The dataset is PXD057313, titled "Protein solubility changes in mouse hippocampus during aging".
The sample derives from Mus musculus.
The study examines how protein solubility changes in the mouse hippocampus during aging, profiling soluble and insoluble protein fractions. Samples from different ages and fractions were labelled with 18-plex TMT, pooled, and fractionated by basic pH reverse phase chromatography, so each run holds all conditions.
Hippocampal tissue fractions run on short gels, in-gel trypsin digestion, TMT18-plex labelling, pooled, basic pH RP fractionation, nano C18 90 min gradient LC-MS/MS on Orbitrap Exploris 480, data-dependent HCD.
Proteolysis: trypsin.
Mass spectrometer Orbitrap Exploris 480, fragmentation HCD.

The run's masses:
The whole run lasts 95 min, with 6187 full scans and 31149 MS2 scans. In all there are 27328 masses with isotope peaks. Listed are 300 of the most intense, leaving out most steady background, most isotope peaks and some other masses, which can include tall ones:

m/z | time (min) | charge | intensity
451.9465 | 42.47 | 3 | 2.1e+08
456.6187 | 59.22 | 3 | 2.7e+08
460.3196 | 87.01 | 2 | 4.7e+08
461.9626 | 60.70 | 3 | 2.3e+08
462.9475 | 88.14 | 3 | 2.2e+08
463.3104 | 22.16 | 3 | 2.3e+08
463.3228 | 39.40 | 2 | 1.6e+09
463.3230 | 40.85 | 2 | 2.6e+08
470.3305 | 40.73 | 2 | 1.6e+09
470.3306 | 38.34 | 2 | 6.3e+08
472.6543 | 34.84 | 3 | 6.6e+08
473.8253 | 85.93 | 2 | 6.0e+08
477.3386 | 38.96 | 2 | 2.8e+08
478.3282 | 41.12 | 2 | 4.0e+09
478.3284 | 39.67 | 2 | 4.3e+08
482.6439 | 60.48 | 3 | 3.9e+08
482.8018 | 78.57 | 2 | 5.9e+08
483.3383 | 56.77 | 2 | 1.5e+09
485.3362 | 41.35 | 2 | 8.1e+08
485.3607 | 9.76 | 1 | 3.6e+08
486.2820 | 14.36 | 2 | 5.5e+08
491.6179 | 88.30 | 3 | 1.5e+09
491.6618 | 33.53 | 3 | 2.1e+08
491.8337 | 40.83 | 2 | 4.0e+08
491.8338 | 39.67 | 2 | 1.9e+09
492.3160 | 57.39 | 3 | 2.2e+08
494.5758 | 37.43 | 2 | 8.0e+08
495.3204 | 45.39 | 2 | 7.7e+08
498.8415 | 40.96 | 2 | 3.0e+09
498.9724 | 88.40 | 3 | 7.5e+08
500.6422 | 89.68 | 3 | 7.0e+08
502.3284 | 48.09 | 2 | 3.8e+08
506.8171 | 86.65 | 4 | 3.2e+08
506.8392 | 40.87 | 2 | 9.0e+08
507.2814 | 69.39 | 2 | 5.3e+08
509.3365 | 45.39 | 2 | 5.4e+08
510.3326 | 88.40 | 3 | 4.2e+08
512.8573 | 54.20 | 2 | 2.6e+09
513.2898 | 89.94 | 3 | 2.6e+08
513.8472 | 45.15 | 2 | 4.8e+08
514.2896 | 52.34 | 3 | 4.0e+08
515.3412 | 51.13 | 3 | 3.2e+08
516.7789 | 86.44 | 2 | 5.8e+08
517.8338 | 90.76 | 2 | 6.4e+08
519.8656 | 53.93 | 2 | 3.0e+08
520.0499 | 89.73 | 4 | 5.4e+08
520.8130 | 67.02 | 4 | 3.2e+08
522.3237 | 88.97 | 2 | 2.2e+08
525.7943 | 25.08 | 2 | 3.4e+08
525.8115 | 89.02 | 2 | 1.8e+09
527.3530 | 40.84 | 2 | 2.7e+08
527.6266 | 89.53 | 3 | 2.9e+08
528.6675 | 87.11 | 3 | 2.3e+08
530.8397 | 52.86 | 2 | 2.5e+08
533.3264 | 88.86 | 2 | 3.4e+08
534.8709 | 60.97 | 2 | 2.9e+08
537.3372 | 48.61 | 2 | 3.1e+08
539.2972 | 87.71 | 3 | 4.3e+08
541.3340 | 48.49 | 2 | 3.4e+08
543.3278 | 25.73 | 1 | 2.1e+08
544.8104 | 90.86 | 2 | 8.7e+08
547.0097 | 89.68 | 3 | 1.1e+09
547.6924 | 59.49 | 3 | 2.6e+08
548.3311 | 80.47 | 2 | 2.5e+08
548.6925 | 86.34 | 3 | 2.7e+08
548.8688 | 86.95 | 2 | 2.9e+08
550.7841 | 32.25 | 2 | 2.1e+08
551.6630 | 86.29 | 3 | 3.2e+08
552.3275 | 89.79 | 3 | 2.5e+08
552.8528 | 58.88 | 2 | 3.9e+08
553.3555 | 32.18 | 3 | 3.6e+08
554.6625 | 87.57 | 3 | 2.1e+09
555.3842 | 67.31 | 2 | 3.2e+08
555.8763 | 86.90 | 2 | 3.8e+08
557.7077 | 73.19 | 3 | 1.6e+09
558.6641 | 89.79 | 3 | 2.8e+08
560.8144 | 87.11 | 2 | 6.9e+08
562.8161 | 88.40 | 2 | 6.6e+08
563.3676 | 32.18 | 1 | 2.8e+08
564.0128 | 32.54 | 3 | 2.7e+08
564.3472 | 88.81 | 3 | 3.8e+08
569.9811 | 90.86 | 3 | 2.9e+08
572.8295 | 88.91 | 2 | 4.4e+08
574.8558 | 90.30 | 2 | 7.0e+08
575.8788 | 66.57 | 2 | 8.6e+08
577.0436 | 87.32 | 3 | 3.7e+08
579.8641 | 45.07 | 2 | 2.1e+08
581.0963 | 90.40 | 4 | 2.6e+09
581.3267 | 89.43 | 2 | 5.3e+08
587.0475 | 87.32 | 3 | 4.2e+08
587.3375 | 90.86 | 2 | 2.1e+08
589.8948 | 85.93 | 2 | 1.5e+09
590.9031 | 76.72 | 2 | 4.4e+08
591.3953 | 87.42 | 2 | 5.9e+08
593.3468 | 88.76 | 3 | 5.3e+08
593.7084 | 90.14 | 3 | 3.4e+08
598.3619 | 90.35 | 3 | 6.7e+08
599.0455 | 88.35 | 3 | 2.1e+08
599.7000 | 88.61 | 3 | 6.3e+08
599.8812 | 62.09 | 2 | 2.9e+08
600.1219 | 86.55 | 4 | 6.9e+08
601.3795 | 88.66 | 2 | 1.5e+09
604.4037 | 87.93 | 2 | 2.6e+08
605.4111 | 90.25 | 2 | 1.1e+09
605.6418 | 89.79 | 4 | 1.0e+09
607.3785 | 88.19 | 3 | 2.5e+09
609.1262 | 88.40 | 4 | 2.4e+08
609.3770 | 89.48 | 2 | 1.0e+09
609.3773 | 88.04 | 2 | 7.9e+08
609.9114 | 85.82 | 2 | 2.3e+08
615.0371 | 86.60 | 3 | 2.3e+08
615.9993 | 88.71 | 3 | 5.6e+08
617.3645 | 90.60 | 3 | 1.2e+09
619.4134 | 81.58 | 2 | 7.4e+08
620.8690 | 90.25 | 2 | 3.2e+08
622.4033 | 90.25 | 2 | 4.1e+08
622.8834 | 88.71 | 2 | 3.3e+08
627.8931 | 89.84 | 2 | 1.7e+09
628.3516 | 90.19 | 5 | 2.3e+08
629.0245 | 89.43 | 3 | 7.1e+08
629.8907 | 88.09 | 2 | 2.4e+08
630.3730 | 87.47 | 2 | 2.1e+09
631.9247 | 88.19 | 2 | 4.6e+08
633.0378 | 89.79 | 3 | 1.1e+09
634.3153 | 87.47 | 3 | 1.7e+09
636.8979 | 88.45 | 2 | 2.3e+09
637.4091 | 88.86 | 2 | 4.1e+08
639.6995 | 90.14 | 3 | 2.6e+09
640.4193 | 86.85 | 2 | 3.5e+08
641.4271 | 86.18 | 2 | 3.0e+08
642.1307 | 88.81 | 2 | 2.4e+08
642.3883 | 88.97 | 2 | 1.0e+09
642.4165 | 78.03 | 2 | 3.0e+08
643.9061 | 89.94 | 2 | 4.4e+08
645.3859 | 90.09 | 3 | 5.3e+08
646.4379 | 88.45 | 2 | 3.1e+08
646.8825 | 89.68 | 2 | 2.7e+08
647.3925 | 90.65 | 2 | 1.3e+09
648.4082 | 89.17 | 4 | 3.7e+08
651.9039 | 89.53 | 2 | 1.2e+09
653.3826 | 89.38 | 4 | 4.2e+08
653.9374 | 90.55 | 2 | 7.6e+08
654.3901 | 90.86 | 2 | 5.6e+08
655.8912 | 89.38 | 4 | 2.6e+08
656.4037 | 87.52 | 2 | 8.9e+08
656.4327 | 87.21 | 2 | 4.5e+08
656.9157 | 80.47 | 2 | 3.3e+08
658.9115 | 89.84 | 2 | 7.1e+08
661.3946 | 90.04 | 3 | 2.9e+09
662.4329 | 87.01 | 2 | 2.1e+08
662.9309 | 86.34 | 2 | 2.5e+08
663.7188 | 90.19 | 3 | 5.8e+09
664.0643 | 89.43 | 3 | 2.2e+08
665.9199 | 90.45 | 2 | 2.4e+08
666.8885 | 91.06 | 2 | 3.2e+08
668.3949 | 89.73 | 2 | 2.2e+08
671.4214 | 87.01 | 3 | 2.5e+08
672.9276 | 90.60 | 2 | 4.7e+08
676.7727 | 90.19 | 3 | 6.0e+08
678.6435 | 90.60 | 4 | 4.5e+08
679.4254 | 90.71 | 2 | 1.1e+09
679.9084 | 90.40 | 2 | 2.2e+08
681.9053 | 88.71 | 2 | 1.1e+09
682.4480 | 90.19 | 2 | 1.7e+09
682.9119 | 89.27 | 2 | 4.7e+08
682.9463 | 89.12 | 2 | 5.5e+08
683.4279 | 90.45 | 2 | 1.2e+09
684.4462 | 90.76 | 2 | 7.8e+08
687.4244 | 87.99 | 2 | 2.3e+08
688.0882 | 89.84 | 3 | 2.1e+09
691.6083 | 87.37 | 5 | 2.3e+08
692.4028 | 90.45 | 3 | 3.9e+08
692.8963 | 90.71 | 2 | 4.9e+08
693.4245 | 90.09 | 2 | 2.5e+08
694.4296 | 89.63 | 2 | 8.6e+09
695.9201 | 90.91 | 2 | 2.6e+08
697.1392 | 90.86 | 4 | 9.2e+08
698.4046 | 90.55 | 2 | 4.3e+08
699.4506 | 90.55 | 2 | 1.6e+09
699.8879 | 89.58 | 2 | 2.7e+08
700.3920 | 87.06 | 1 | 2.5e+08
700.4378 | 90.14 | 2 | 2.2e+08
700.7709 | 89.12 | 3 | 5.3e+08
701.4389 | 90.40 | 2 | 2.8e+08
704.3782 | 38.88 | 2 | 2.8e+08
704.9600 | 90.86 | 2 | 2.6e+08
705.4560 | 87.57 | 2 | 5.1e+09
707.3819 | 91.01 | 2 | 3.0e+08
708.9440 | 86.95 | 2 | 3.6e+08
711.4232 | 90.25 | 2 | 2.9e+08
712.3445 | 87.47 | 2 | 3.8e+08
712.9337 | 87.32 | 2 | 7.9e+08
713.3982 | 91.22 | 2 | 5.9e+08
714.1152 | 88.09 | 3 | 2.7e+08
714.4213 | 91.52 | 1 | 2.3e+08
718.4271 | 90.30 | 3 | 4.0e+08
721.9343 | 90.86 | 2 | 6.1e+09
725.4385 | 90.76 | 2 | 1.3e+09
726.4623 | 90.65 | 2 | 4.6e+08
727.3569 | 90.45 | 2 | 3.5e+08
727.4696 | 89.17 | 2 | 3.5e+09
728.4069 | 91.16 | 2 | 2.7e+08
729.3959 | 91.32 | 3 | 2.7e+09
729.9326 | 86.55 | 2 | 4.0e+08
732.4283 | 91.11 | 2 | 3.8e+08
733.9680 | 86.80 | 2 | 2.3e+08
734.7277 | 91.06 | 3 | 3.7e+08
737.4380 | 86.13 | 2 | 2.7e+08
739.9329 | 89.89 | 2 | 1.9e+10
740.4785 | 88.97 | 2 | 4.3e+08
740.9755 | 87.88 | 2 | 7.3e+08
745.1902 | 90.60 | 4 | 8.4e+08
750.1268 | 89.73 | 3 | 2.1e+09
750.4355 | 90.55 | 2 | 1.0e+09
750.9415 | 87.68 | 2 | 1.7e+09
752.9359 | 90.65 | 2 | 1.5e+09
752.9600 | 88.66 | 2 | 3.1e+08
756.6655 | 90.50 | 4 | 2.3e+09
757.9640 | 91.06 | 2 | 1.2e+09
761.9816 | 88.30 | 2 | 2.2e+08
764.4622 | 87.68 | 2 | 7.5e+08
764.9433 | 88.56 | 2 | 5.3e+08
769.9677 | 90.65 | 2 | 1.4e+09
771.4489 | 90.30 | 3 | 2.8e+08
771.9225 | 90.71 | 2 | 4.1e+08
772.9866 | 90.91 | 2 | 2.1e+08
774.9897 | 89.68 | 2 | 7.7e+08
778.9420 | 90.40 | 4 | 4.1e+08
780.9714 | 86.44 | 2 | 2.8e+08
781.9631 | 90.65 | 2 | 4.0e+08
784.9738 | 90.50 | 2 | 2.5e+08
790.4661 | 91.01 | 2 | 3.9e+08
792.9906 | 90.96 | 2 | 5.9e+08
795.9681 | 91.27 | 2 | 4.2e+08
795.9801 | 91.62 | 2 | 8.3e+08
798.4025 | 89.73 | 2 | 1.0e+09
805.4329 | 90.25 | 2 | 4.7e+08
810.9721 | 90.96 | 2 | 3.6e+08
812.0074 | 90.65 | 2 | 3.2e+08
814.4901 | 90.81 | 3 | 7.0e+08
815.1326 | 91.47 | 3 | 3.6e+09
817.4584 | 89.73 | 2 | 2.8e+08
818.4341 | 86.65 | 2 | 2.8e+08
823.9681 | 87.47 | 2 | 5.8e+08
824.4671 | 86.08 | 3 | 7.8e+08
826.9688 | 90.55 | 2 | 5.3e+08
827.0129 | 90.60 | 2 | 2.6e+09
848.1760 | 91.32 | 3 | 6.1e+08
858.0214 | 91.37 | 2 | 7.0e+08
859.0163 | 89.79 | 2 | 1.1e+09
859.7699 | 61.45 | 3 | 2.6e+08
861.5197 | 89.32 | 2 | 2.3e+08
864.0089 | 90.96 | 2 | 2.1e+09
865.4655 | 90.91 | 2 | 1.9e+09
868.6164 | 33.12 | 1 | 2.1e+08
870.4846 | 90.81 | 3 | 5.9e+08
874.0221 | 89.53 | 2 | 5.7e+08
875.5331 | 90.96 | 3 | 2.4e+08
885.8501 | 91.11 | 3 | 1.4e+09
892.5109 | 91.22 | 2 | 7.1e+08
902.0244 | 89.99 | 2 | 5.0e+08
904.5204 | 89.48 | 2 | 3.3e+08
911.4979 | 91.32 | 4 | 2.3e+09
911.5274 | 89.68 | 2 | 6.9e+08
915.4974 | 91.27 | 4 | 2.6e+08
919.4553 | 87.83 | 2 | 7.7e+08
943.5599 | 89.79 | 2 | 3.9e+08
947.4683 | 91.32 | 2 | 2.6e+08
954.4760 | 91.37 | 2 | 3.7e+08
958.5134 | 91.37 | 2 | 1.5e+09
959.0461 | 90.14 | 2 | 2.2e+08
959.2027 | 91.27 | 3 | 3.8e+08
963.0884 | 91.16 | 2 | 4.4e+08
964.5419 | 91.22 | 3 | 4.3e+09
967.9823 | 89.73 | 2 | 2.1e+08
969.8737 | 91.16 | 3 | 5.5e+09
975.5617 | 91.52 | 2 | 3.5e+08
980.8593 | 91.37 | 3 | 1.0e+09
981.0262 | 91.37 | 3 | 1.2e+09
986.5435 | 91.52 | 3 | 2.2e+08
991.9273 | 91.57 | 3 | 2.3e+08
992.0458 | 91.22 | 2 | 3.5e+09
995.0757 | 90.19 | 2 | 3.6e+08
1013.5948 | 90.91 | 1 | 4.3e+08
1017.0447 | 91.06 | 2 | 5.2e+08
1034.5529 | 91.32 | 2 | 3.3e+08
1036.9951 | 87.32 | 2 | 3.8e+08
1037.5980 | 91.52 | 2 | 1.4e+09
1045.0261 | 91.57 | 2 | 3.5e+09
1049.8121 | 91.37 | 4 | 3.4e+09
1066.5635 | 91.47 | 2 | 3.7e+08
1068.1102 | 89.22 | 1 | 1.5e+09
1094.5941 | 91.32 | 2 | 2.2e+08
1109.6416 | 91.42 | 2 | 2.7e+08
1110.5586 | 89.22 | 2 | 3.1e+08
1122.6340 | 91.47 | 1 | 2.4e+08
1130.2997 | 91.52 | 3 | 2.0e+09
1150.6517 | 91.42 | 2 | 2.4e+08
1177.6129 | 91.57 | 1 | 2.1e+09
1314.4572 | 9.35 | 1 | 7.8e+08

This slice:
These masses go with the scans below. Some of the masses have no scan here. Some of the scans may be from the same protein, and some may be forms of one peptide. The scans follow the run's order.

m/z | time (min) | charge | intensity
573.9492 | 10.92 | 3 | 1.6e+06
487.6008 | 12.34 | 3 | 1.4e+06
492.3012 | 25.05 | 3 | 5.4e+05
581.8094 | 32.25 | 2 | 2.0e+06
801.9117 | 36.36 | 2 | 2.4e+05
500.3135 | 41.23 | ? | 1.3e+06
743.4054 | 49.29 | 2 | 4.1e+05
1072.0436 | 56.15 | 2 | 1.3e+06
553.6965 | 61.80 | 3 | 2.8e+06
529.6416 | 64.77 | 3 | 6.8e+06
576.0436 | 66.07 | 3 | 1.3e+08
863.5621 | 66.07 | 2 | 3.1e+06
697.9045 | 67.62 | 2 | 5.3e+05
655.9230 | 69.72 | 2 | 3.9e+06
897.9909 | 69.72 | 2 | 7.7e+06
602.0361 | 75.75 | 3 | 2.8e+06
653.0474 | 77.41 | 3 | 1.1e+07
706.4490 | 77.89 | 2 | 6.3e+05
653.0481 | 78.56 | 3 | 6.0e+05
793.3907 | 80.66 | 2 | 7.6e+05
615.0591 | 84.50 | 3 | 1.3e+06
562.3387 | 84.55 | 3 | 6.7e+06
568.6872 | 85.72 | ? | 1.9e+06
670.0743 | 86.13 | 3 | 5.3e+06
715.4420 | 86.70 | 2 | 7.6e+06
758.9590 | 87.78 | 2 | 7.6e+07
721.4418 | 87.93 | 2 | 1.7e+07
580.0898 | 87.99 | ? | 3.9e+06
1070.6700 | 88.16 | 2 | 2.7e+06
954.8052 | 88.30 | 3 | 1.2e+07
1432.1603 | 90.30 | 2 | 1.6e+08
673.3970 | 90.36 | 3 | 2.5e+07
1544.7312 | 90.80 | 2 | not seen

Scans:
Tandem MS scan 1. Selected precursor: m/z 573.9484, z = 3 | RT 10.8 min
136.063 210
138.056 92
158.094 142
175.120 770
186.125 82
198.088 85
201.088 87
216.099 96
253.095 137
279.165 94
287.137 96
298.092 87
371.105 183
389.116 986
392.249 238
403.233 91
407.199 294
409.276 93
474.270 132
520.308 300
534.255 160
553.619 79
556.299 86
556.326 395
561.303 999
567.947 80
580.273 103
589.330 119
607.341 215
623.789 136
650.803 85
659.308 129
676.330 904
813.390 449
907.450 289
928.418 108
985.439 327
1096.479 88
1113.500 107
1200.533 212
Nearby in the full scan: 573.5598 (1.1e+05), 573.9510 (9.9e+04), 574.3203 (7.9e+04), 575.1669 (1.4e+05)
Sequence: [+304.2071]-SQSQGDHDSAVER
Confidence: secure
Fragment matches: 175.12 -> y1+, 403.23 -> y3+, 474.27 -> y4+, 561.30 -> y5+, 676.33 -> y6+, 813.39 -> y7+, 407.20 -> y7++, 928.42 -> y8+, 985.44 -> y9+, 1113.50 -> y10+, 1200.53 -> y11+, 392.25 -> b1+, 520.31 -> b2+, 607.34 -> b3+, 907.45 -> b6+, 580.27 -> b8++, 623.79 -> b9++, 659.31 -> b10++, 158.09 -> y1-NH3+, 287.14 -> y2-NH3+, 1096.48 -> y10-NH3+, 589.33 -> b3-H2O+, 567.95 -> precursor-H2O+++, 198.09 -> int. QS-H2O, 216.10 -> int. QS, 253.10 -> int. DH

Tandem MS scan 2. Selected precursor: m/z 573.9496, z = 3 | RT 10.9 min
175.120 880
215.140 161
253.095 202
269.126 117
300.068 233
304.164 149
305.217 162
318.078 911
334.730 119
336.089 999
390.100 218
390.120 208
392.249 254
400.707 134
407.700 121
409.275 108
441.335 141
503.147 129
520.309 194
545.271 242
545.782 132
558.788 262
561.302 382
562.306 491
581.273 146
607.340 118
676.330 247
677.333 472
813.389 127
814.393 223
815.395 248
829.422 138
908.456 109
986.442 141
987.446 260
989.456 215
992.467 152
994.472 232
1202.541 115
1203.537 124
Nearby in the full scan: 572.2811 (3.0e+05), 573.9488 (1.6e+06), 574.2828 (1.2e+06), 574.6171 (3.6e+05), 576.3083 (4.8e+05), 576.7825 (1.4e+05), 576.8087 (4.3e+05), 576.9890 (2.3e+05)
The same precursor as scan 1 and at about the same time. Recurring here: scan 1's b1+, b2+, b3+, y1+, y5+, y6+ and y7+.
Sequence: [+304.2071]-SQSQGDHDSAVER
Confidence: secure
Fragment matches: 175.12 -> y1+, 304.16 -> y2+, 561.30 -> y5+, 676.33 -> y6+, 813.39 -> y7+, 392.25 -> b1+, 520.31 -> b2+, 607.34 -> b3+, 305.22 -> tag ion

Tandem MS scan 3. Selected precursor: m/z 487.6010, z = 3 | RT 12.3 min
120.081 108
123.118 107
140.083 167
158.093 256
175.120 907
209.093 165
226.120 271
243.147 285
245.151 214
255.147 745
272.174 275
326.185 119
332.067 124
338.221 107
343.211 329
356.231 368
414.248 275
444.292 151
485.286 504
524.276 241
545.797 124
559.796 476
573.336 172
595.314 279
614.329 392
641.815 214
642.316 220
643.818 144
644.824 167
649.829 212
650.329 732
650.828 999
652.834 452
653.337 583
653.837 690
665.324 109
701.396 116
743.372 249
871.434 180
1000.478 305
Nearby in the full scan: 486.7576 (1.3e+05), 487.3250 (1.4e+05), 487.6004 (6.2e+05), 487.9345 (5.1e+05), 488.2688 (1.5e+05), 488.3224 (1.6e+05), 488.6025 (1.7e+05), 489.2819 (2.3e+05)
Sequence: [+304.2071]-REQEEAAAPR
Confidence: secure
Fragment matches: 175.12 -> y1+, 272.17 -> y2+, 343.21 -> y3+, 414.25 -> y4+, 485.29 -> y5+, 243.15 -> y5++, 614.33 -> y6+, 743.37 -> y7+, 871.43 -> y8+, 1000.48 -> y9+, 524.28 -> b6++, 559.80 -> b7++, 595.31 -> b8++, 158.09 -> y1-NH3+, 255.15 -> y2-NH3+, 326.19 -> y3-NH3+, 573.34 -> b2-NH3+, 701.40 -> b3-NH3+

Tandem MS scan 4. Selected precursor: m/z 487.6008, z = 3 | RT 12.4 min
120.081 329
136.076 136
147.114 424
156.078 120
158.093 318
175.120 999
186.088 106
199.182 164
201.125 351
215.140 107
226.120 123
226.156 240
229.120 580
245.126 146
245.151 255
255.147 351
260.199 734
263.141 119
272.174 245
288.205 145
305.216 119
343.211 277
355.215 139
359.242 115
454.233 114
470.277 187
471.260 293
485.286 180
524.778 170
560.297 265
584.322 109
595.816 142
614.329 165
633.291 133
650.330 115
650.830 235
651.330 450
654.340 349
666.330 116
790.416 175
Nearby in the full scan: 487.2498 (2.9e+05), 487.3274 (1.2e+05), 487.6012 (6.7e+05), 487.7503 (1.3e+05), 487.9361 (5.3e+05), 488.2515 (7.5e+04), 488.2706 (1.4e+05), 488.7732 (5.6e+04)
The same precursor as scan 3 and at about the same time. The peaks in common include scan 3's y1+, y2+, y3+, y5+ and y6+.
Sequence: [+304.2071]-REQEEAAAPR
Confidence: secure
Fragment matches: 175.12 -> y1+, 272.17 -> y2+, 343.21 -> y3+, 485.29 -> y5+, 614.33 -> y6+, 158.09 -> y1-NH3+, 255.15 -> y2-NH3+, 305.22 -> tag ion

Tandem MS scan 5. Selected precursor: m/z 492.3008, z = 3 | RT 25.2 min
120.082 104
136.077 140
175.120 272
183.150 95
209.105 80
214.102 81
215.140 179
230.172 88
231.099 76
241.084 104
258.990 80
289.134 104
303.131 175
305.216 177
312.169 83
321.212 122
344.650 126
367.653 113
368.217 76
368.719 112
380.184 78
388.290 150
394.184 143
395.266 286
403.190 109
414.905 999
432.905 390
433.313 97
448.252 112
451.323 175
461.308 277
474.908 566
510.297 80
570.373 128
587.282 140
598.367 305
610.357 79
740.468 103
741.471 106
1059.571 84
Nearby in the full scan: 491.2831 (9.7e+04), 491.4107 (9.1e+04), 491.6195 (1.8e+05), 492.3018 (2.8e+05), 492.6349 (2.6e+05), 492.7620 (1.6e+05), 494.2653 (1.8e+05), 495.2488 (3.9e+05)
Sequence: [+304.2071]-GVHHAFAK[+304.2071]
Confidence: probable
Fragment matches: 451.32 -> y1+, 740.47 -> y4+, 461.31 -> b2+, 598.37 -> b3+, 368.22 -> b4++, 433.31 -> a2+, 570.37 -> a3+, 120.08 -> Imm-F, 305.22 -> tag ion

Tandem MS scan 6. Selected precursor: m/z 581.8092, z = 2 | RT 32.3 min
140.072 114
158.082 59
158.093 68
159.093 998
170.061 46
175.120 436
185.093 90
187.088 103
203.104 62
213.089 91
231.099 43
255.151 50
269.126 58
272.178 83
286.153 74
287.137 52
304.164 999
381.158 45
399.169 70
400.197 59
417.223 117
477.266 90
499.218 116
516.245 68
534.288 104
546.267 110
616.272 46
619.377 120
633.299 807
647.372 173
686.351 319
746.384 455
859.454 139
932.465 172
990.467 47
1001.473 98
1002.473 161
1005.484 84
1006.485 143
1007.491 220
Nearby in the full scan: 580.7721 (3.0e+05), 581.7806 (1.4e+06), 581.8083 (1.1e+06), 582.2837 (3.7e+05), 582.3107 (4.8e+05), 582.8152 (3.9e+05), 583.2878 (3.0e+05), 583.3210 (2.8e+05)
Sequence: [+304.2071]-GDGIPDER
Confidence: secure
Fragment matches: 175.12 -> y1+, 304.16 -> y2+, 516.25 -> y4+, 686.35 -> y6+, 477.27 -> b2+, 534.29 -> b3+, 647.37 -> b4+, 859.45 -> b6+, 158.09 -> y1-NH3+, 286.15 -> y2-H2O+, 287.14 -> y2-NH3+, 499.22 -> y4-NH3+, 619.38 -> a4+

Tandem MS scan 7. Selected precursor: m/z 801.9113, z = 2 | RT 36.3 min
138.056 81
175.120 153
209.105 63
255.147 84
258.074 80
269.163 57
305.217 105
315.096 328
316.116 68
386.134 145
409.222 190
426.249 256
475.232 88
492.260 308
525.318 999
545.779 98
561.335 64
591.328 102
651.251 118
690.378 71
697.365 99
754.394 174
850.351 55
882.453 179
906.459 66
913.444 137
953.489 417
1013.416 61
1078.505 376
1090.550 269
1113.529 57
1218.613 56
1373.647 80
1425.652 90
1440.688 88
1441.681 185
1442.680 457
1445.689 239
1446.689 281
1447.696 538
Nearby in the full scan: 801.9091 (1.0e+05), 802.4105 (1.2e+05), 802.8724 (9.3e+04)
Sequence: [+304.2071]-GQAESEGDVPGPR
Confidence: secure
Fragment matches: 175.12 -> y1+, 426.25 -> y4+, 525.32 -> y5+, 697.37 -> y7+, 913.44 -> y9+, 1113.53 -> y11+, 561.34 -> b3+, 690.38 -> b4+, 906.46 -> b6+, 1078.51 -> b8+, 255.15 -> y2-NH3+, 409.22 -> y4-NH3+, 305.22 -> tag ion

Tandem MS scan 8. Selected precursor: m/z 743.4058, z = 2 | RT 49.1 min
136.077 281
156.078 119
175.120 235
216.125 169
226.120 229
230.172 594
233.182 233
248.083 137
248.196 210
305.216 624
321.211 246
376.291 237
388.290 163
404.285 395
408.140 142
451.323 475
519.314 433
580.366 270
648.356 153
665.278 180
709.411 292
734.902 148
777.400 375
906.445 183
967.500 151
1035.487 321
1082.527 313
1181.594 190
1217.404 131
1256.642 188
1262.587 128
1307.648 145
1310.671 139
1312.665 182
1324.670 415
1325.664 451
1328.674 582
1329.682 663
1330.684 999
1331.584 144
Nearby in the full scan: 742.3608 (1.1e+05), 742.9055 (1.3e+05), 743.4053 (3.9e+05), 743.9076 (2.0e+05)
Sequence: [+304.2071]-VDEEEEK[+304.2071]
Confidence: probable
Fragment matches: 451.32 -> y1+, 580.37 -> y2+, 709.41 -> y3+, 967.50 -> y5+, 1082.53 -> y6+, 404.29 -> b1+, 519.31 -> b2+, 648.36 -> b3+, 777.40 -> b4+, 906.45 -> b5+, 1035.49 -> b6+, 376.29 -> a1+, 305.22 -> tag ion

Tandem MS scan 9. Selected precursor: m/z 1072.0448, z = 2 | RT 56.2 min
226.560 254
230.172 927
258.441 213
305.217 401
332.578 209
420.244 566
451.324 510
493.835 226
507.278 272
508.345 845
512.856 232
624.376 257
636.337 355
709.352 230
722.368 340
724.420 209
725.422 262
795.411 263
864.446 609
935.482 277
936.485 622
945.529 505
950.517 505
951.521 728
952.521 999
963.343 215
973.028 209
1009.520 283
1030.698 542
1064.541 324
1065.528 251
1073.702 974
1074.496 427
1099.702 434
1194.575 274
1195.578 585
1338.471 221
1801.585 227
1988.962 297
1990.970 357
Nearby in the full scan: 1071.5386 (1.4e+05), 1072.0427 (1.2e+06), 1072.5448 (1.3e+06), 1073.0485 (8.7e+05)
Sequence: [+304.2071]-DSQSAAAEEPETDGK[+304.2071]
Confidence: secure
Fragment matches: 451.32 -> y1+, 508.35 -> y2+, 724.42 -> y4+, 950.52 -> y6+, 420.24 -> b1+, 507.28 -> b2+, 722.37 -> b4+, 864.45 -> b6+, 935.48 -> b7+, 305.22 -> tag ion

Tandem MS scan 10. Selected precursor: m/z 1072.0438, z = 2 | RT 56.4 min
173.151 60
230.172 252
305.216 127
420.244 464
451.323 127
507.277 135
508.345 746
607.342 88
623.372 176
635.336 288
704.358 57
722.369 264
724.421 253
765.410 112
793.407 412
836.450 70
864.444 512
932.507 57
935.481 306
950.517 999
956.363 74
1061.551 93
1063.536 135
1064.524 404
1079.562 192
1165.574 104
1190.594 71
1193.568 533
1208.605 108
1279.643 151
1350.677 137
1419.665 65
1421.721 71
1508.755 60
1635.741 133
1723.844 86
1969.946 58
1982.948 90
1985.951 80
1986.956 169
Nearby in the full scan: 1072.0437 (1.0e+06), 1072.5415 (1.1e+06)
Same precursor as scan 9 and at about the same time. Recurring here: scan 9's b2+, b4+, b6+, b7+, y1+, y2+, y4+ and y6+.
Sequence: [+304.2071]-DSQSAAAEEPETDGK[+304.2071]
Confidence: secure
Fragment matches: 451.32 -> y1+, 508.35 -> y2+, 623.37 -> y3+, 724.42 -> y4+, 950.52 -> y6+, 1079.56 -> y7+, 1208.61 -> y8+, 1279.64 -> y9+, 1350.68 -> y10+, 1421.72 -> y11+, 1508.76 -> y12+, 1723.84 -> y14+, 420.24 -> b1+, 507.28 -> b2+, 635.34 -> b3+, 722.37 -> b4+, 793.41 -> b5+, 864.44 -> b6+, 935.48 -> b7+, 1064.52 -> b8+, 1193.57 -> b9+, 1419.67 -> b11+, 1635.74 -> b13+, 932.51 -> y6-H2O+, 1061.55 -> y7-H2O+, 1190.59 -> y8-H2O+, 704.36 -> b4-H2O+, 607.34 -> a3+, 765.41 -> a5+, 836.45 -> a6+, 1165.57 -> a9+, 1063.54 -> precursor-NH3++, 305.22 -> tag ion

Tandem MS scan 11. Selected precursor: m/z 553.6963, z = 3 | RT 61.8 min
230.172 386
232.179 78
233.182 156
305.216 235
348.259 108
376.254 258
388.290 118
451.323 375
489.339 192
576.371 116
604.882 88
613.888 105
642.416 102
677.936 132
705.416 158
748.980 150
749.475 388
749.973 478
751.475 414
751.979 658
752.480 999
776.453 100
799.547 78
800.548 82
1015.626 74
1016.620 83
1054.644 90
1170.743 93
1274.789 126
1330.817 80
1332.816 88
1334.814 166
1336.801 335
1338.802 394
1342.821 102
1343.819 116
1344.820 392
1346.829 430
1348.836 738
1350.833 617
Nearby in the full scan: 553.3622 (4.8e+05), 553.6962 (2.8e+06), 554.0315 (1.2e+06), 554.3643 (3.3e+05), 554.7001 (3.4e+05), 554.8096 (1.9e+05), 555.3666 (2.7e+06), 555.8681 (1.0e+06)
Sequence: [+304.2071]-ALSEAK[+304.2071]K[+304.2071]
Confidence: secure
Fragment matches: 451.32 -> y1+, 1170.74 -> y5+, 642.42 -> y6++, 376.25 -> b1+, 489.34 -> b2+, 576.37 -> b3+, 705.42 -> b4+, 776.45 -> b5+, 604.88 -> b6++, 348.26 -> a1+, 305.22 -> tag ion

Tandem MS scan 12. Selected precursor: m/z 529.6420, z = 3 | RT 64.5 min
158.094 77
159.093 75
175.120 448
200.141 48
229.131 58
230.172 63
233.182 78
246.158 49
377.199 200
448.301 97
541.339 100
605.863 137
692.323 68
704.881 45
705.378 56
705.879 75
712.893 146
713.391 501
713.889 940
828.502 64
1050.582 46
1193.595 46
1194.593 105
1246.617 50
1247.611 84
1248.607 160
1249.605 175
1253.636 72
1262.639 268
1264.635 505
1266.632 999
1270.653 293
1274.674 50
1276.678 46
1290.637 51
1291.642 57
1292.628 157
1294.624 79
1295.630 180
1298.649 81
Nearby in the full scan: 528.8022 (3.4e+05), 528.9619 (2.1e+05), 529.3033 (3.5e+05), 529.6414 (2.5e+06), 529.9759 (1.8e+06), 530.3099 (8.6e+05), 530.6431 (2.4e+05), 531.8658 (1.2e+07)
Sequence: [+304.2071]-GTK[+304.2071]WEMAR
Confidence: secure
Fragment matches: 175.12 -> y1+, 246.16 -> y2+, 377.20 -> y3+, 692.32 -> y5+, 448.30 -> b3++, 541.34 -> b4++, 605.86 -> b5++, 158.09 -> y1-NH3+, 229.13 -> y2-NH3+, 159.09 -> Imm-W

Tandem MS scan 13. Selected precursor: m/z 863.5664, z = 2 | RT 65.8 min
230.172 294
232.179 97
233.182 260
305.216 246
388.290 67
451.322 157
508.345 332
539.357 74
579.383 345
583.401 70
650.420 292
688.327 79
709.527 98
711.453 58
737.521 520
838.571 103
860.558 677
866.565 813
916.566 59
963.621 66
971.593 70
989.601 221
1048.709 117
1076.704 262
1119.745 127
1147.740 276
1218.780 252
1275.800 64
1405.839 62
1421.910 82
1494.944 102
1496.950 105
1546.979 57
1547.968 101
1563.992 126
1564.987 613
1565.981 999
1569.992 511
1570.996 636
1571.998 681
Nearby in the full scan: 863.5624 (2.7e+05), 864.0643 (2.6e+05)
Sequence: [+304.2071]-K[+304.2071]EPLAAGK[+304.2071]
Confidence: secure
Fragment matches: 451.32 -> y1+, 508.35 -> y2+, 579.38 -> y3+, 650.42 -> y4+, 860.56 -> y6+, 989.60 -> y7+, 737.52 -> b1+, 866.57 -> b2+, 963.62 -> b3+, 1076.70 -> b4+, 1147.74 -> b5+, 1218.78 -> b6+, 1275.80 -> b7+, 971.59 -> y7-H2O+, 709.53 -> a1+, 838.57 -> a2+, 1048.71 -> a4+, 1119.75 -> a5+, 305.22 -> tag ion

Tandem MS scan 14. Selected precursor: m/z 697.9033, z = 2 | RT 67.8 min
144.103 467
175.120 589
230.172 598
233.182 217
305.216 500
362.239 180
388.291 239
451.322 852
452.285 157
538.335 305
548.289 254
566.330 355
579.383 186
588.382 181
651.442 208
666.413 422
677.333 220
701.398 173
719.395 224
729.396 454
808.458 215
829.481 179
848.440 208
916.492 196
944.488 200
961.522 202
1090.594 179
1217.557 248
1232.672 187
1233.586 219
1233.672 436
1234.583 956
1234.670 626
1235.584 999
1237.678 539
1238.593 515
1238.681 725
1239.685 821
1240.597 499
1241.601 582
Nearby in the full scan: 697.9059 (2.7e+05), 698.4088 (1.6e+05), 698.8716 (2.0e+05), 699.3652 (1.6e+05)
Sequence: [+304.2071]-GGFYSQK[+304.2071]
Confidence: secure
Fragment matches: 451.32 -> y1+, 579.38 -> y2+, 666.41 -> y3+, 829.48 -> y4+, 362.24 -> b1+, 566.33 -> b3+, 729.40 -> b4+, 944.49 -> b6+, 538.34 -> a3+, 701.40 -> a4+, 916.49 -> a6+, 305.22 -> tag ion

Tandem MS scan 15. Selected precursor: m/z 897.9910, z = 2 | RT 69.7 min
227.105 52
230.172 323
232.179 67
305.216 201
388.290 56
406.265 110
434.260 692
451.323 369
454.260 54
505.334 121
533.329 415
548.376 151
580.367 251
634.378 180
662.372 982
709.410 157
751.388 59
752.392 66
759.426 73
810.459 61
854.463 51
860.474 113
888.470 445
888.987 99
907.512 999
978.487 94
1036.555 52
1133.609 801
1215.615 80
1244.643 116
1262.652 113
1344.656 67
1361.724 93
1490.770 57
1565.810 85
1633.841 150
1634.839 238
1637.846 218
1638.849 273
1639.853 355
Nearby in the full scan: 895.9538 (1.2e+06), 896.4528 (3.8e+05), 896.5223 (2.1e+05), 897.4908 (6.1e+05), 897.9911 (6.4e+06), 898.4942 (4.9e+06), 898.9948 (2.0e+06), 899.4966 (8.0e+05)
Sequence: [+304.2071]-EVEPEPTEEK[+304.2071]
Confidence: secure
Fragment matches: 451.32 -> y1+, 580.37 -> y2+, 709.41 -> y3+, 810.46 -> y4+, 907.51 -> y5+, 454.26 -> y5++, 1036.56 -> y6+, 1133.61 -> y7+, 1262.65 -> y8+, 1361.72 -> y9+, 434.26 -> b1+, 533.33 -> b2+, 662.37 -> b3+, 759.43 -> b4+, 888.47 -> b5+, 1215.62 -> b8+, 1344.66 -> b9+, 1244.64 -> y8-H2O+, 406.27 -> a1+, 505.33 -> a2+, 634.38 -> a3+, 860.47 -> a5+, 888.99 -> precursor-H2O++, 227.11 -> int. EP, 305.22 -> tag ion

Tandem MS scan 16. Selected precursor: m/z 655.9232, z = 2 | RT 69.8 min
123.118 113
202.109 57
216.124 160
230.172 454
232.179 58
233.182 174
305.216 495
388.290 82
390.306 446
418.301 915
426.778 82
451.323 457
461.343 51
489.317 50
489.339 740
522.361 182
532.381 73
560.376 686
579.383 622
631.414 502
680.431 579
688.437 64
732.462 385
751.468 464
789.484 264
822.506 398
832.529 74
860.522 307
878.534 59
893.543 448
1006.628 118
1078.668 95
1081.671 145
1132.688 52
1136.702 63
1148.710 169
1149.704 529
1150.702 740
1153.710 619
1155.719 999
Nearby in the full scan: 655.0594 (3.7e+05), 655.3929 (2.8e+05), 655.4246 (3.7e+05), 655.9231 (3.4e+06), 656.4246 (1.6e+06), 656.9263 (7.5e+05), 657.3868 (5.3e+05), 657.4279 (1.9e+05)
Sequence: [+304.2071]-LAAATGAK[+304.2071]
Confidence: secure
Fragment matches: 451.32 -> y1+, 522.36 -> y2+, 579.38 -> y3+, 680.43 -> y4+, 751.47 -> y5+, 822.51 -> y6+, 893.54 -> y7+, 418.30 -> b1+, 489.34 -> b2+, 560.38 -> b3+, 631.41 -> b4+, 732.46 -> b5+, 789.48 -> b6+, 860.52 -> b7+, 390.31 -> a1+, 461.34 -> a2+, 532.38 -> a3+, 832.53 -> a7+, 305.22 -> tag ion

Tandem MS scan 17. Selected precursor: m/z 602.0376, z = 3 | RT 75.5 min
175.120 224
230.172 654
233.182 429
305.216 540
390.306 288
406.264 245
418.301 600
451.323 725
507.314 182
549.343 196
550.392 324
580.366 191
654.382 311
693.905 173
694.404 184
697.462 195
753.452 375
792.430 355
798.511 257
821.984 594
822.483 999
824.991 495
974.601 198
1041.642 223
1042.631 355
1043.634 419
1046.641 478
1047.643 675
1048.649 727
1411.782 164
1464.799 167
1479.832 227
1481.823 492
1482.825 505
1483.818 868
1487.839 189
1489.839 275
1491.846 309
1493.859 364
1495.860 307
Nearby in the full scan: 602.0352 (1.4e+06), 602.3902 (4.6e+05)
Sequence: [+304.2071]-IMQDK[+304.2071]EK[+304.2071]
Confidence: secure
Fragment matches: 451.32 -> y1+, 580.37 -> y2+, 693.91 -> y6++, 418.30 -> b1+, 549.34 -> b2+, 792.43 -> b4+, 390.31 -> a1+, 305.22 -> tag ion, 694.40 -> y6++ 13C

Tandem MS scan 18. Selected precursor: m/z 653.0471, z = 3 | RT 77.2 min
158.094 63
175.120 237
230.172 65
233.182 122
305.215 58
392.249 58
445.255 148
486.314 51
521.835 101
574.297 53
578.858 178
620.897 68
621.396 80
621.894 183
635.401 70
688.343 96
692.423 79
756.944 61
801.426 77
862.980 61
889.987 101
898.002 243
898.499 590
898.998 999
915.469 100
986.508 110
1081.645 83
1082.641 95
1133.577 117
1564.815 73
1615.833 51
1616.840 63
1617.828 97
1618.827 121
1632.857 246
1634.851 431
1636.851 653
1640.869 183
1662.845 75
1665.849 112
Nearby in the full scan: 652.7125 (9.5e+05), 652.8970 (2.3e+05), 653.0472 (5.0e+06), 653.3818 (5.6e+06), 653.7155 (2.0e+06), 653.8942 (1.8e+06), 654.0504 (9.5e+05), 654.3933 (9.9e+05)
Sequence: [+304.2071]-SK[+304.2071]FANLNEQAAR
Confidence: secure
Fragment matches: 175.12 -> y1+, 445.26 -> y4+, 574.30 -> y5+, 688.34 -> y6+, 801.43 -> y7+, 915.47 -> y8+, 986.51 -> y9+, 1133.58 -> y10+, 392.25 -> b1+, 486.31 -> b3++, 521.84 -> b4++, 578.86 -> b5++, 635.40 -> b6++, 692.42 -> b7++, 756.94 -> b8++, 158.09 -> y1-NH3+, 305.22 -> tag ion

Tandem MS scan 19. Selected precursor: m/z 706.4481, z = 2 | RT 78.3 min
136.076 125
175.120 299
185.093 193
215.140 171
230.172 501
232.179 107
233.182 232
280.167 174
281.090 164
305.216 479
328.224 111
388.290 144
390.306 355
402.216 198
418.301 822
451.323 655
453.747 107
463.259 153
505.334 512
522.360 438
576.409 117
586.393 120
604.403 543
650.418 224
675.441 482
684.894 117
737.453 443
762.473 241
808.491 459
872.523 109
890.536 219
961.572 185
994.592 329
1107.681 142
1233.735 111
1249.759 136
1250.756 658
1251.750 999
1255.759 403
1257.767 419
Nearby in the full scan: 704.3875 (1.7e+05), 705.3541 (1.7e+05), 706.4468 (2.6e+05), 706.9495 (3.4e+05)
Sequence: [+304.2071]-LSVASQAK[+304.2071]
Confidence: secure
Fragment matches: 451.32 -> y1+, 522.36 -> y2+, 650.42 -> y3+, 737.45 -> y4+, 808.49 -> y5+, 994.59 -> y7+, 418.30 -> b1+, 505.33 -> b2+, 604.40 -> b3+, 675.44 -> b4+, 762.47 -> b5+, 890.54 -> b6+, 961.57 -> b7+, 586.39 -> b3-H2O+, 872.52 -> b6-H2O+, 390.31 -> a1+, 576.41 -> a3+, 305.22 -> tag ion

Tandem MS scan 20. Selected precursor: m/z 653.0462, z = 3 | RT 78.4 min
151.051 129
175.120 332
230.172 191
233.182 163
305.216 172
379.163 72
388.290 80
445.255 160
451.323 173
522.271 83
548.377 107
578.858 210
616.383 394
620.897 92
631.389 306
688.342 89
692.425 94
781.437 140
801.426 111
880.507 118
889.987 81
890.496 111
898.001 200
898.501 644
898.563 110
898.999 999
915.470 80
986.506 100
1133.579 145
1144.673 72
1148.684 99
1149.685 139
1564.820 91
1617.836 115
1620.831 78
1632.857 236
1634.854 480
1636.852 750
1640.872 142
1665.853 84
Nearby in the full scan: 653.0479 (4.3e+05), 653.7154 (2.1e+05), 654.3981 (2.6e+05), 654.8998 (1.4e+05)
Same precursor as scan 18. Recurring here: scan 18's b7++, y1+, y4+, y6+, y7+, y8+, y9+ and y10+.
Sequence: [+304.2071]-SK[+304.2071]FANLNEQAAR
Confidence: secure
Fragment matches: 175.12 -> y1+, 445.26 -> y4+, 688.34 -> y6+, 801.43 -> y7+, 915.47 -> y8+, 986.51 -> y9+, 1133.58 -> y10+, 578.86 -> b5++, 692.43 -> b7++, 305.22 -> tag ion

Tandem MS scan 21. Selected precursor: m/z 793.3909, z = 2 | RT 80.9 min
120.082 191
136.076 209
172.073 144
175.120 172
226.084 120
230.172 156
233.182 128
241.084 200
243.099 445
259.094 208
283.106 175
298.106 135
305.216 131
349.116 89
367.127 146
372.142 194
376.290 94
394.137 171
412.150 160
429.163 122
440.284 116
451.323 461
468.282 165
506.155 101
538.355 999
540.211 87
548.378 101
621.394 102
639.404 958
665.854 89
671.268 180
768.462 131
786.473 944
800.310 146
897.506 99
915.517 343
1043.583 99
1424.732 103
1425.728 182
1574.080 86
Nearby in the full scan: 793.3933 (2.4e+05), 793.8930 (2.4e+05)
Sequence: [+42.0106]-AEEGNQEFTSK[+304.2071]
Confidence: secure
Fragment matches: 451.32 -> y1+, 538.36 -> y2+, 639.40 -> y3+, 786.47 -> y4+, 915.52 -> y5+, 1043.58 -> y6+, 243.10 -> b2+, 372.14 -> b3+, 429.16 -> b4+, 671.27 -> b6+, 800.31 -> b7+, 621.39 -> y3-H2O+, 768.46 -> y4-H2O+, 897.51 -> y5-H2O+, 172.07 -> int. GN, 241.08 -> int. EE-H2O, 259.09 -> int. EE, 120.08 -> Imm-F, 305.22 -> tag ion

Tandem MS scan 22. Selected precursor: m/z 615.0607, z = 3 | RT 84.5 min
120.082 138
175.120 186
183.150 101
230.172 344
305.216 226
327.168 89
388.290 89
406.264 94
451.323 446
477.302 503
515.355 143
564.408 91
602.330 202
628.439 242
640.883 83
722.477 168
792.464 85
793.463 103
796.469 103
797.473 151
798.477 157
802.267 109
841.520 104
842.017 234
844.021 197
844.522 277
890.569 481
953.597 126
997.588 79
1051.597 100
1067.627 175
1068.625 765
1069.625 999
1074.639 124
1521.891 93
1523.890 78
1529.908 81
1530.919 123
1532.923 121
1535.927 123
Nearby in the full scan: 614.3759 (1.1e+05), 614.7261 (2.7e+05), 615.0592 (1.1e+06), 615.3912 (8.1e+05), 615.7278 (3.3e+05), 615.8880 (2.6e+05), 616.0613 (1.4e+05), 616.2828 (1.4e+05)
Sequence: [+304.2071]-TK[+304.2071]DPASALK[+304.2071]
Confidence: secure
Fragment matches: 451.32 -> y1+, 564.41 -> y2+, 722.48 -> y4+, 890.57 -> y6+, 406.26 -> b1+, 953.60 -> b3+, 477.30 -> b3++, 327.17 -> int. PASA, 305.22 -> tag ion

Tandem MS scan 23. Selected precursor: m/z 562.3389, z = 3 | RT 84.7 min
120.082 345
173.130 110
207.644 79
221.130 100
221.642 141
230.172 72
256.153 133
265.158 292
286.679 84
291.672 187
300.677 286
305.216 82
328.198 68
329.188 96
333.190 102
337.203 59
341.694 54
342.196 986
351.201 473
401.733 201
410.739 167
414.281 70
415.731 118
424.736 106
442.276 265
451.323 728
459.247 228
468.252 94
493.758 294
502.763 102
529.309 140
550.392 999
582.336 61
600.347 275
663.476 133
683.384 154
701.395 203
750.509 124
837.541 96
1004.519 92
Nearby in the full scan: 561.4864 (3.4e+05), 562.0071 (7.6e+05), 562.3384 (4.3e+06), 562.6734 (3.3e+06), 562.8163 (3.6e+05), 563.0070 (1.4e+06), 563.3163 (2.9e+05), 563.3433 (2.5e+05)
Sequence: [+304.2071]-HSATFSSIVK[+304.2071]
Confidence: secure
Fragment matches: 451.32 -> y1+, 550.39 -> y2+, 663.48 -> y3+, 750.51 -> y4+, 837.54 -> y5+, 442.28 -> b1+, 221.64 -> b1++, 529.31 -> b2+, 265.16 -> b2++, 600.35 -> b3+, 300.68 -> b3++, 701.40 -> b4+, 351.20 -> b4++, 424.74 -> b5++, 468.25 -> b6++, 256.15 -> b2-H2O++, 582.34 -> b3-H2O+, 291.67 -> b3-H2O++, 683.38 -> b4-H2O+, 342.20 -> b4-H2O++, 415.73 -> b5-H2O++, 459.25 -> b6-H2O++, 1004.52 -> b7-H2O+, 502.76 -> b7-H2O++, 414.28 -> a1+, 120.08 -> Imm-F, 305.22 -> tag ion

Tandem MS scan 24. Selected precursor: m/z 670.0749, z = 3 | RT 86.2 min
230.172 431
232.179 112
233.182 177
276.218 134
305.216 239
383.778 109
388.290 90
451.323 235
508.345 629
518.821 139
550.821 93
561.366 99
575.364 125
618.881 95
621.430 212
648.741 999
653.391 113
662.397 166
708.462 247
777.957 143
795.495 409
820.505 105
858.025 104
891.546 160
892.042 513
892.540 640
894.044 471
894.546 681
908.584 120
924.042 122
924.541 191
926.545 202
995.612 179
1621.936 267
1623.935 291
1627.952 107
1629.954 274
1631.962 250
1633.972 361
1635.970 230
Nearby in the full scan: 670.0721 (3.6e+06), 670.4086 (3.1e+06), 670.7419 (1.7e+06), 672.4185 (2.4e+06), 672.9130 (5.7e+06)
Sequence: [+304.2071]-M[+15.9949]K[+304.2071]ESLSSIGK[+304.2071]
Confidence: secure
Fragment matches: 451.32 -> y1+, 508.35 -> y2+, 621.43 -> y3+, 708.46 -> y4+, 795.50 -> y5+, 908.58 -> y6+, 995.61 -> y7+, 550.82 -> b4++, 891.55 -> y6-NH3+, 648.74 -> precursor-CH4SO+++, 305.22 -> tag ion

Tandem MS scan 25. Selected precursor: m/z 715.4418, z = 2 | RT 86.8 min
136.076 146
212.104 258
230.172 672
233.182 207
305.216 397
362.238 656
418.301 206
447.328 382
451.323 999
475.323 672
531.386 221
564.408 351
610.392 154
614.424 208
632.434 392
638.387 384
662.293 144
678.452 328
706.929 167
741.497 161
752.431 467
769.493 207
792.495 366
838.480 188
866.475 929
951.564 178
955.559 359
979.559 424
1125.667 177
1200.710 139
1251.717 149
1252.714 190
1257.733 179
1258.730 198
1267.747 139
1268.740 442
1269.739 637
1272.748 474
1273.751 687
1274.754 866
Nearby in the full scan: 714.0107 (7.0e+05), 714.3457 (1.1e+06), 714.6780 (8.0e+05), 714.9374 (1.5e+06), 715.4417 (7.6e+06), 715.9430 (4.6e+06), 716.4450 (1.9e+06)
Sequence: [+304.2071]-GIYNNIK[+304.2071]
Confidence: secure
Fragment matches: 451.32 -> y1+, 564.41 -> y2+, 678.45 -> y3+, 792.50 -> y4+, 955.56 -> y5+, 362.24 -> b1+, 475.32 -> b2+, 638.39 -> b3+, 752.43 -> b4+, 866.48 -> b5+, 979.56 -> b6+, 447.33 -> a2+, 610.39 -> a3+, 838.48 -> a5+, 951.56 -> a6+, 706.93 -> precursor-NH3++, 136.08 -> Imm-Y, 305.22 -> tag ion

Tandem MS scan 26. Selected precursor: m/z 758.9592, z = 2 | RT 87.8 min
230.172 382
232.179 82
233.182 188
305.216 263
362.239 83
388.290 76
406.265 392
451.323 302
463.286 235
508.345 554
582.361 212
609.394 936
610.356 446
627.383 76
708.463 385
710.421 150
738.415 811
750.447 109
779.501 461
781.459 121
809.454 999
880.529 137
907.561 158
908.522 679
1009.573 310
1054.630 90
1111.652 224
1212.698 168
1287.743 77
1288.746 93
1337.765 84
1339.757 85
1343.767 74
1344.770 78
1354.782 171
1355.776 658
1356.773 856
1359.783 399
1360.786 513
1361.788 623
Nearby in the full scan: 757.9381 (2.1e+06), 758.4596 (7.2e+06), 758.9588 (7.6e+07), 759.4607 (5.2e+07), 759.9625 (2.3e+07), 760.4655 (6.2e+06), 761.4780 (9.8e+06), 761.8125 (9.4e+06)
Sequence: [+304.2071]-TGFQAVTGK[+304.2071]
Confidence: secure
Fragment matches: 451.32 -> y1+, 508.35 -> y2+, 609.39 -> y3+, 708.46 -> y4+, 779.50 -> y5+, 907.56 -> y6+, 1054.63 -> y7+, 1111.65 -> y8+, 406.27 -> b1+, 463.29 -> b2+, 610.36 -> b3+, 738.42 -> b4+, 809.45 -> b5+, 908.52 -> b6+, 1009.57 -> b7+, 582.36 -> a3+, 710.42 -> a4+, 781.46 -> a5+, 880.53 -> a6+, 750.45 -> precursor-NH3++, 305.22 -> tag ion

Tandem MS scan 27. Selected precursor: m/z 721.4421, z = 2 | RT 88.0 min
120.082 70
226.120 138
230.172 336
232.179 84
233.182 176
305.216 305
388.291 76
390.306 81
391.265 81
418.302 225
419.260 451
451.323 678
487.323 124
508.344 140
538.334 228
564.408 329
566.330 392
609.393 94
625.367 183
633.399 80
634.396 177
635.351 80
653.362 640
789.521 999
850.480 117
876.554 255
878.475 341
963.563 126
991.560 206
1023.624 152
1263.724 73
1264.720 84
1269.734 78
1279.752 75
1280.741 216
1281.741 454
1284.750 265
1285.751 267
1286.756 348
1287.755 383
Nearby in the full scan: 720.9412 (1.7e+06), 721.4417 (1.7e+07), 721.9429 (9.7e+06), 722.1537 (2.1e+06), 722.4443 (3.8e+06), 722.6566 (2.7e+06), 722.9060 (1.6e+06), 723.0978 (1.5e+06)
Sequence: [+304.2071]-NFSPQIK[+304.2071]
Confidence: probable
Fragment matches: 451.32 -> y1+, 564.41 -> y2+, 789.52 -> y4+, 876.55 -> y5+, 1023.62 -> y6+, 419.26 -> b1+, 566.33 -> b2+, 653.36 -> b3+, 878.48 -> b5+, 991.56 -> b6+, 635.35 -> b3-H2O+, 391.27 -> a1+, 538.33 -> a2+, 625.37 -> a3+, 850.48 -> a5+, 963.56 -> a6+, 226.12 -> int. PQ, 120.08 -> Imm-F, 305.22 -> tag ion

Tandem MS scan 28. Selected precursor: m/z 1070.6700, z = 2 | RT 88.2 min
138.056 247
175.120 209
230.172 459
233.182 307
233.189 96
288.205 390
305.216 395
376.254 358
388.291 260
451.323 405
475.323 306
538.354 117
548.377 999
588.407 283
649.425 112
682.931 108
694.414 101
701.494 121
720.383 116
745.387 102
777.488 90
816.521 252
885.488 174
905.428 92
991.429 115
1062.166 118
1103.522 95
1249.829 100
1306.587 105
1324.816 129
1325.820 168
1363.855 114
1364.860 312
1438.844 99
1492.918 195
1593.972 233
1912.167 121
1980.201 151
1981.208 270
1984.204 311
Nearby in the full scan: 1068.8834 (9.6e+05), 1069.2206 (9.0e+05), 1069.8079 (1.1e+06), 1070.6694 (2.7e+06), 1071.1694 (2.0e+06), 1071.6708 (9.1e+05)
Sequence: [+304.2071]-AVLIDK[+304.2071]DQTPK[+304.2071]
Confidence: secure
Fragment matches: 451.32 -> y1+, 548.38 -> y2+, 649.43 -> y3+, 777.49 -> y4+, 1324.82 -> y6+, 376.25 -> b1+, 475.32 -> b2+, 588.41 -> b3+, 701.49 -> b4+, 816.52 -> b5+, 1363.86 -> b7+, 305.22 -> tag ion, 1325.82 -> y6+ 13C

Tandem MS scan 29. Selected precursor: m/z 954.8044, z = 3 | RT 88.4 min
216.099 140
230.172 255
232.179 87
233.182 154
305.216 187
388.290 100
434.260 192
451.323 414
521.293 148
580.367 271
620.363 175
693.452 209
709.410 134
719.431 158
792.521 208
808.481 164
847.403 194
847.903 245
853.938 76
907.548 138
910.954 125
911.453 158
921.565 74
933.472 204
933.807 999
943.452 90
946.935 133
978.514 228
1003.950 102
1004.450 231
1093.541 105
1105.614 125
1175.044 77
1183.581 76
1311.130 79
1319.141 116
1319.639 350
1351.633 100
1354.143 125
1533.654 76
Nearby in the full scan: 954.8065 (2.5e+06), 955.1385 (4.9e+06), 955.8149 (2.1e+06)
Sequence: [+304.2071]-ESVVSGDDRAEEDM[+15.9949]DDVLEK[+304.2071]
Confidence: secure
Fragment matches: 451.32 -> y1+, 580.37 -> y2+, 693.45 -> y3+, 792.52 -> y4+, 907.55 -> y5+, 434.26 -> b1+, 521.29 -> b2+, 620.36 -> b3+, 719.43 -> b4+, 978.51 -> b7+, 1093.54 -> b8+, 847.40 -> b13++, 1105.61 -> y7-CH4SO+, 933.47 -> precursor-CH4SO+++, 305.22 -> tag ion, 847.90 -> b13++ 13C

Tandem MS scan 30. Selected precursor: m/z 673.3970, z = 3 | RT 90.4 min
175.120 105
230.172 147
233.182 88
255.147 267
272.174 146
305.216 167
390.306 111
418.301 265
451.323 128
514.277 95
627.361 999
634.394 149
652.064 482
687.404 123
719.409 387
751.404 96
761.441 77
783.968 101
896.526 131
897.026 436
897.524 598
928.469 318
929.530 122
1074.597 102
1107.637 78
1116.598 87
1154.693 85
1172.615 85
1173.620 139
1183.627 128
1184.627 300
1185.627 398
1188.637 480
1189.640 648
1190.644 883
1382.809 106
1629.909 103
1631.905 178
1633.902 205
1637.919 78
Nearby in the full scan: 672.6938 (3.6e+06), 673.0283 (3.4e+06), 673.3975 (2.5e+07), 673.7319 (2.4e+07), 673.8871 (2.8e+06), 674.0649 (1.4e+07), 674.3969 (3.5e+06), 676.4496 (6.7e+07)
Sequence: [+304.2071]-M[+15.9949]ALDIEIAAYRK[+304.2071]
Confidence: probable
Fragment matches: 451.32 -> y1+, 1154.69 -> y7+, 634.39 -> y8++, 1382.81 -> y9+, 783.97 -> y11++, 751.40 -> b4+, 687.40 -> b4-CH4SO+, 929.53 -> b6-CH4SO+, 652.06 -> precursor-CH4SO+++, 305.22 -> tag ion

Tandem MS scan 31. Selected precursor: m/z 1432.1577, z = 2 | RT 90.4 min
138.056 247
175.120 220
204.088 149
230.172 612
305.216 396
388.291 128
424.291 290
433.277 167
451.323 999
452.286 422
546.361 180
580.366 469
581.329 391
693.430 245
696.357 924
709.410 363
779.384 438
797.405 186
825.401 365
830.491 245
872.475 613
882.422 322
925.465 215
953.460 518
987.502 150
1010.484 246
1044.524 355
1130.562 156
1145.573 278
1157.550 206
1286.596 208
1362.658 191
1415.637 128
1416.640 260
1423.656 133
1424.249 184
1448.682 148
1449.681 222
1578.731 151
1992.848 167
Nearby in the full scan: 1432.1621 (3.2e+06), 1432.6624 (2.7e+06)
Sequence: [+304.2071]-FEDEGAGFEESSETGDYEEK[+304.2071]
Confidence: secure
Fragment matches: 451.32 -> y1+, 580.37 -> y2+, 709.41 -> y3+, 872.48 -> y4+, 987.50 -> y5+, 1044.52 -> y6+, 1145.57 -> y7+, 1448.68 -> y10+, 452.29 -> b1+, 581.33 -> b2+, 696.36 -> b3+, 825.40 -> b4+, 882.42 -> b5+, 953.46 -> b6+, 1010.48 -> b7+, 1157.55 -> b8+, 1286.60 -> b9+, 1415.64 -> b10+, 424.29 -> a1+, 797.41 -> a4+, 925.47 -> a6+, 1423.66 -> precursor-NH3++, 305.22 -> tag ion, 1449.68 -> y10+ 13C

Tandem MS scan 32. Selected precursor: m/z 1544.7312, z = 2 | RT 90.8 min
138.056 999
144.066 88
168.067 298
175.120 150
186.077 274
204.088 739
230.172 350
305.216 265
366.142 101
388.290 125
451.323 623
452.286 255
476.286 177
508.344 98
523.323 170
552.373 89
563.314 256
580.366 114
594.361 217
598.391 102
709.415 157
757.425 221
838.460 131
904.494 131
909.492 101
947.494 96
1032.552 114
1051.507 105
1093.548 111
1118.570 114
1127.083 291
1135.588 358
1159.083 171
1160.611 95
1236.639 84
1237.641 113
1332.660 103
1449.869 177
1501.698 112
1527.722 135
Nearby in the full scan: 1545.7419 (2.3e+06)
Sequence: [+304.2071]-GSNPFEDEDDEELATPEAEEEK[+304.2071]
Confidence: probable
Fragment matches: 451.32 -> y1+, 580.37 -> y2+, 709.42 -> y3+, 838.46 -> y4+, 909.49 -> y5+, 1135.59 -> y7+, 1236.64 -> y8+, 563.31 -> b3+, 1051.51 -> b7+, 1118.57 -> y7-NH3+, 305.22 -> tag ion, 1237.64 -> y8+ 13C

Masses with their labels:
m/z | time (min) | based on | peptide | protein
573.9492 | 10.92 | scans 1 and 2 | [+304.2071]-SQSQGDHDSAVER | Nhsl1
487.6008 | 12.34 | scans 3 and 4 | [+304.2071]-REQEEAAAPR | Exoc8
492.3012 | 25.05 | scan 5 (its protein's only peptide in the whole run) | [+304.2071]-GVHHAFAK[+304.2071] | Slc25a27 (rests on one peptide)
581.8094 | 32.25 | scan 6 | [+304.2071]-GDGIPDER | Trpv2
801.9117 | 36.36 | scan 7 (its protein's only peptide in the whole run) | [+304.2071]-GQAESEGDVPGPR | Cgref1 (rests on one peptide)
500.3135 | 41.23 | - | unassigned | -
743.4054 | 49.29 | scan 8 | [+304.2071]-VDEEEEK[+304.2071] | R3hcc1
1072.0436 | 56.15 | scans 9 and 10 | [+304.2071]-DSQSAAAEEPETDGK[+304.2071] | Prrc2a
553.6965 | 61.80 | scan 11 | [+304.2071]-ALSEAK[+304.2071]K[+304.2071] | Hibch
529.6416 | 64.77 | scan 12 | [+304.2071]-GTK[+304.2071]WEMAR | Nefm
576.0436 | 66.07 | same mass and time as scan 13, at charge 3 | [+304.2071]-K[+304.2071]EPLAAGK[+304.2071] | Map1b
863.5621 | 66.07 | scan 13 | [+304.2071]-K[+304.2071]EPLAAGK[+304.2071] | Map1b
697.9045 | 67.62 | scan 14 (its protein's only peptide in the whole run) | [+304.2071]-GGFYSQK[+304.2071] | Smpdl3a (rests on one peptide)
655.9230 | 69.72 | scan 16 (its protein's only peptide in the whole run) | [+304.2071]-LAAATGAK[+304.2071] | Wdr11 (rests on one peptide)
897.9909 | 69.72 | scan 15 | [+304.2071]-EVEPEPTEEK[+304.2071] | Eif2s2
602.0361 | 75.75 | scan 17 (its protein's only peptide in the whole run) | [+304.2071]-IMQDK[+304.2071]EK[+304.2071] | Uncharacterized protein C1orf198 homolog (Q8C3W1) (rests on one peptide)
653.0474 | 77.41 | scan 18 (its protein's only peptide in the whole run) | [+304.2071]-SK[+304.2071]FANLNEQAAR | Ina (rests on one peptide)
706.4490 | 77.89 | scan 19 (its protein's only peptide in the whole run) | [+304.2071]-LSVASQAK[+304.2071] | Sh3d19 (rests on one peptide)
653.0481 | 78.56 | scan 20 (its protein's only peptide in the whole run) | [+304.2071]-SK[+304.2071]FANLNEQAAR | Ina (rests on one peptide)
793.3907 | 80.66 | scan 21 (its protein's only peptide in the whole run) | [+42.0106]-AEEGNQEFTSK[+304.2071] | Sfr1 (rests on one peptide)
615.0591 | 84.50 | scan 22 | [+304.2071]-TK[+304.2071]DPASALK[+304.2071] | Pus7
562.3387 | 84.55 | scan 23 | [+304.2071]-HSATFSSIVK[+304.2071] | Map1s
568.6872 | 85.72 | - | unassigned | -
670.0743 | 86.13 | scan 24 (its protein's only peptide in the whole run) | [+304.2071]-M[+15.9949]K[+304.2071]ESLSSIGK[+304.2071] | Fam136a (rests on one peptide)
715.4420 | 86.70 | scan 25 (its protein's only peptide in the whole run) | [+304.2071]-GIYNNIK[+304.2071] | Atp2c1 (rests on one peptide)
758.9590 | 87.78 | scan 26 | [+304.2071]-TGFQAVTGK[+304.2071] | Eif2s2
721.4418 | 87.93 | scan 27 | [+304.2071]-NFSPQIK[+304.2071] | Trpv2
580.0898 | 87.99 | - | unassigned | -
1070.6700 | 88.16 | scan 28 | [+304.2071]-AVLIDK[+304.2071]DQTPK[+304.2071] | Hibch
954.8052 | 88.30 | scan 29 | [+304.2071]-ESVVSGDDRAEEDM[+15.9949]DDVLEK[+304.2071] | Map1b
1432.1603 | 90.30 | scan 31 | [+304.2071]-FEDEGAGFEESSETGDYEEK[+304.2071] | Map1b
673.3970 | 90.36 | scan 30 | [+304.2071]-M[+15.9949]ALDIEIAAYRK[+304.2071] | Nefm (or a close relative)
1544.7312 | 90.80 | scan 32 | [+304.2071]-GSNPFEDEDDEELATPEAEEEK[+304.2071] | Exoc8

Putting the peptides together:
- Scans 3, 4 and 32: 2 peptides of Exocyst complex component 8 (Exoc8, Q6PGF7). These scans cover residues 281-290 and 299-320 of its 716 residues.
- Scans 6 and 27: 2 peptides of Transient receptor potential cation channel subfamily V member 2 (Trpv2, Q9WTR1). These scans cover residues 45-51 and 690-697 of its 756 residues.
- Scans 11 and 28: 2 peptides of 3-hydroxyisobutyryl-CoA hydrolase, mitochondrial (Hibch, Q8QZS1). These scans cover residues 101-107 and 347-357 of its 385 residues.
- Scans 12 and 30: 2 peptides of Neurofilament medium polypeptide (Nefm, P08553). These scans cover residues 370-377 and 390-401 of its 848 residues. 1 of the peptides could also come from a close relative.
- Scans 13, 29 and 31: 3 peptides of Microtubule-associated protein 1B (Map1b, P14873). These scans cover residues 765-772, 923-942 and 988-1007 of its 2464 residues.
- Scans 15 and 26: 2 peptides of Eukaryotic translation initiation factor 2 subunit 2 (Eif2s2, Q99L45). These scans cover residues 43-52 and 314-322 of its 331 residues.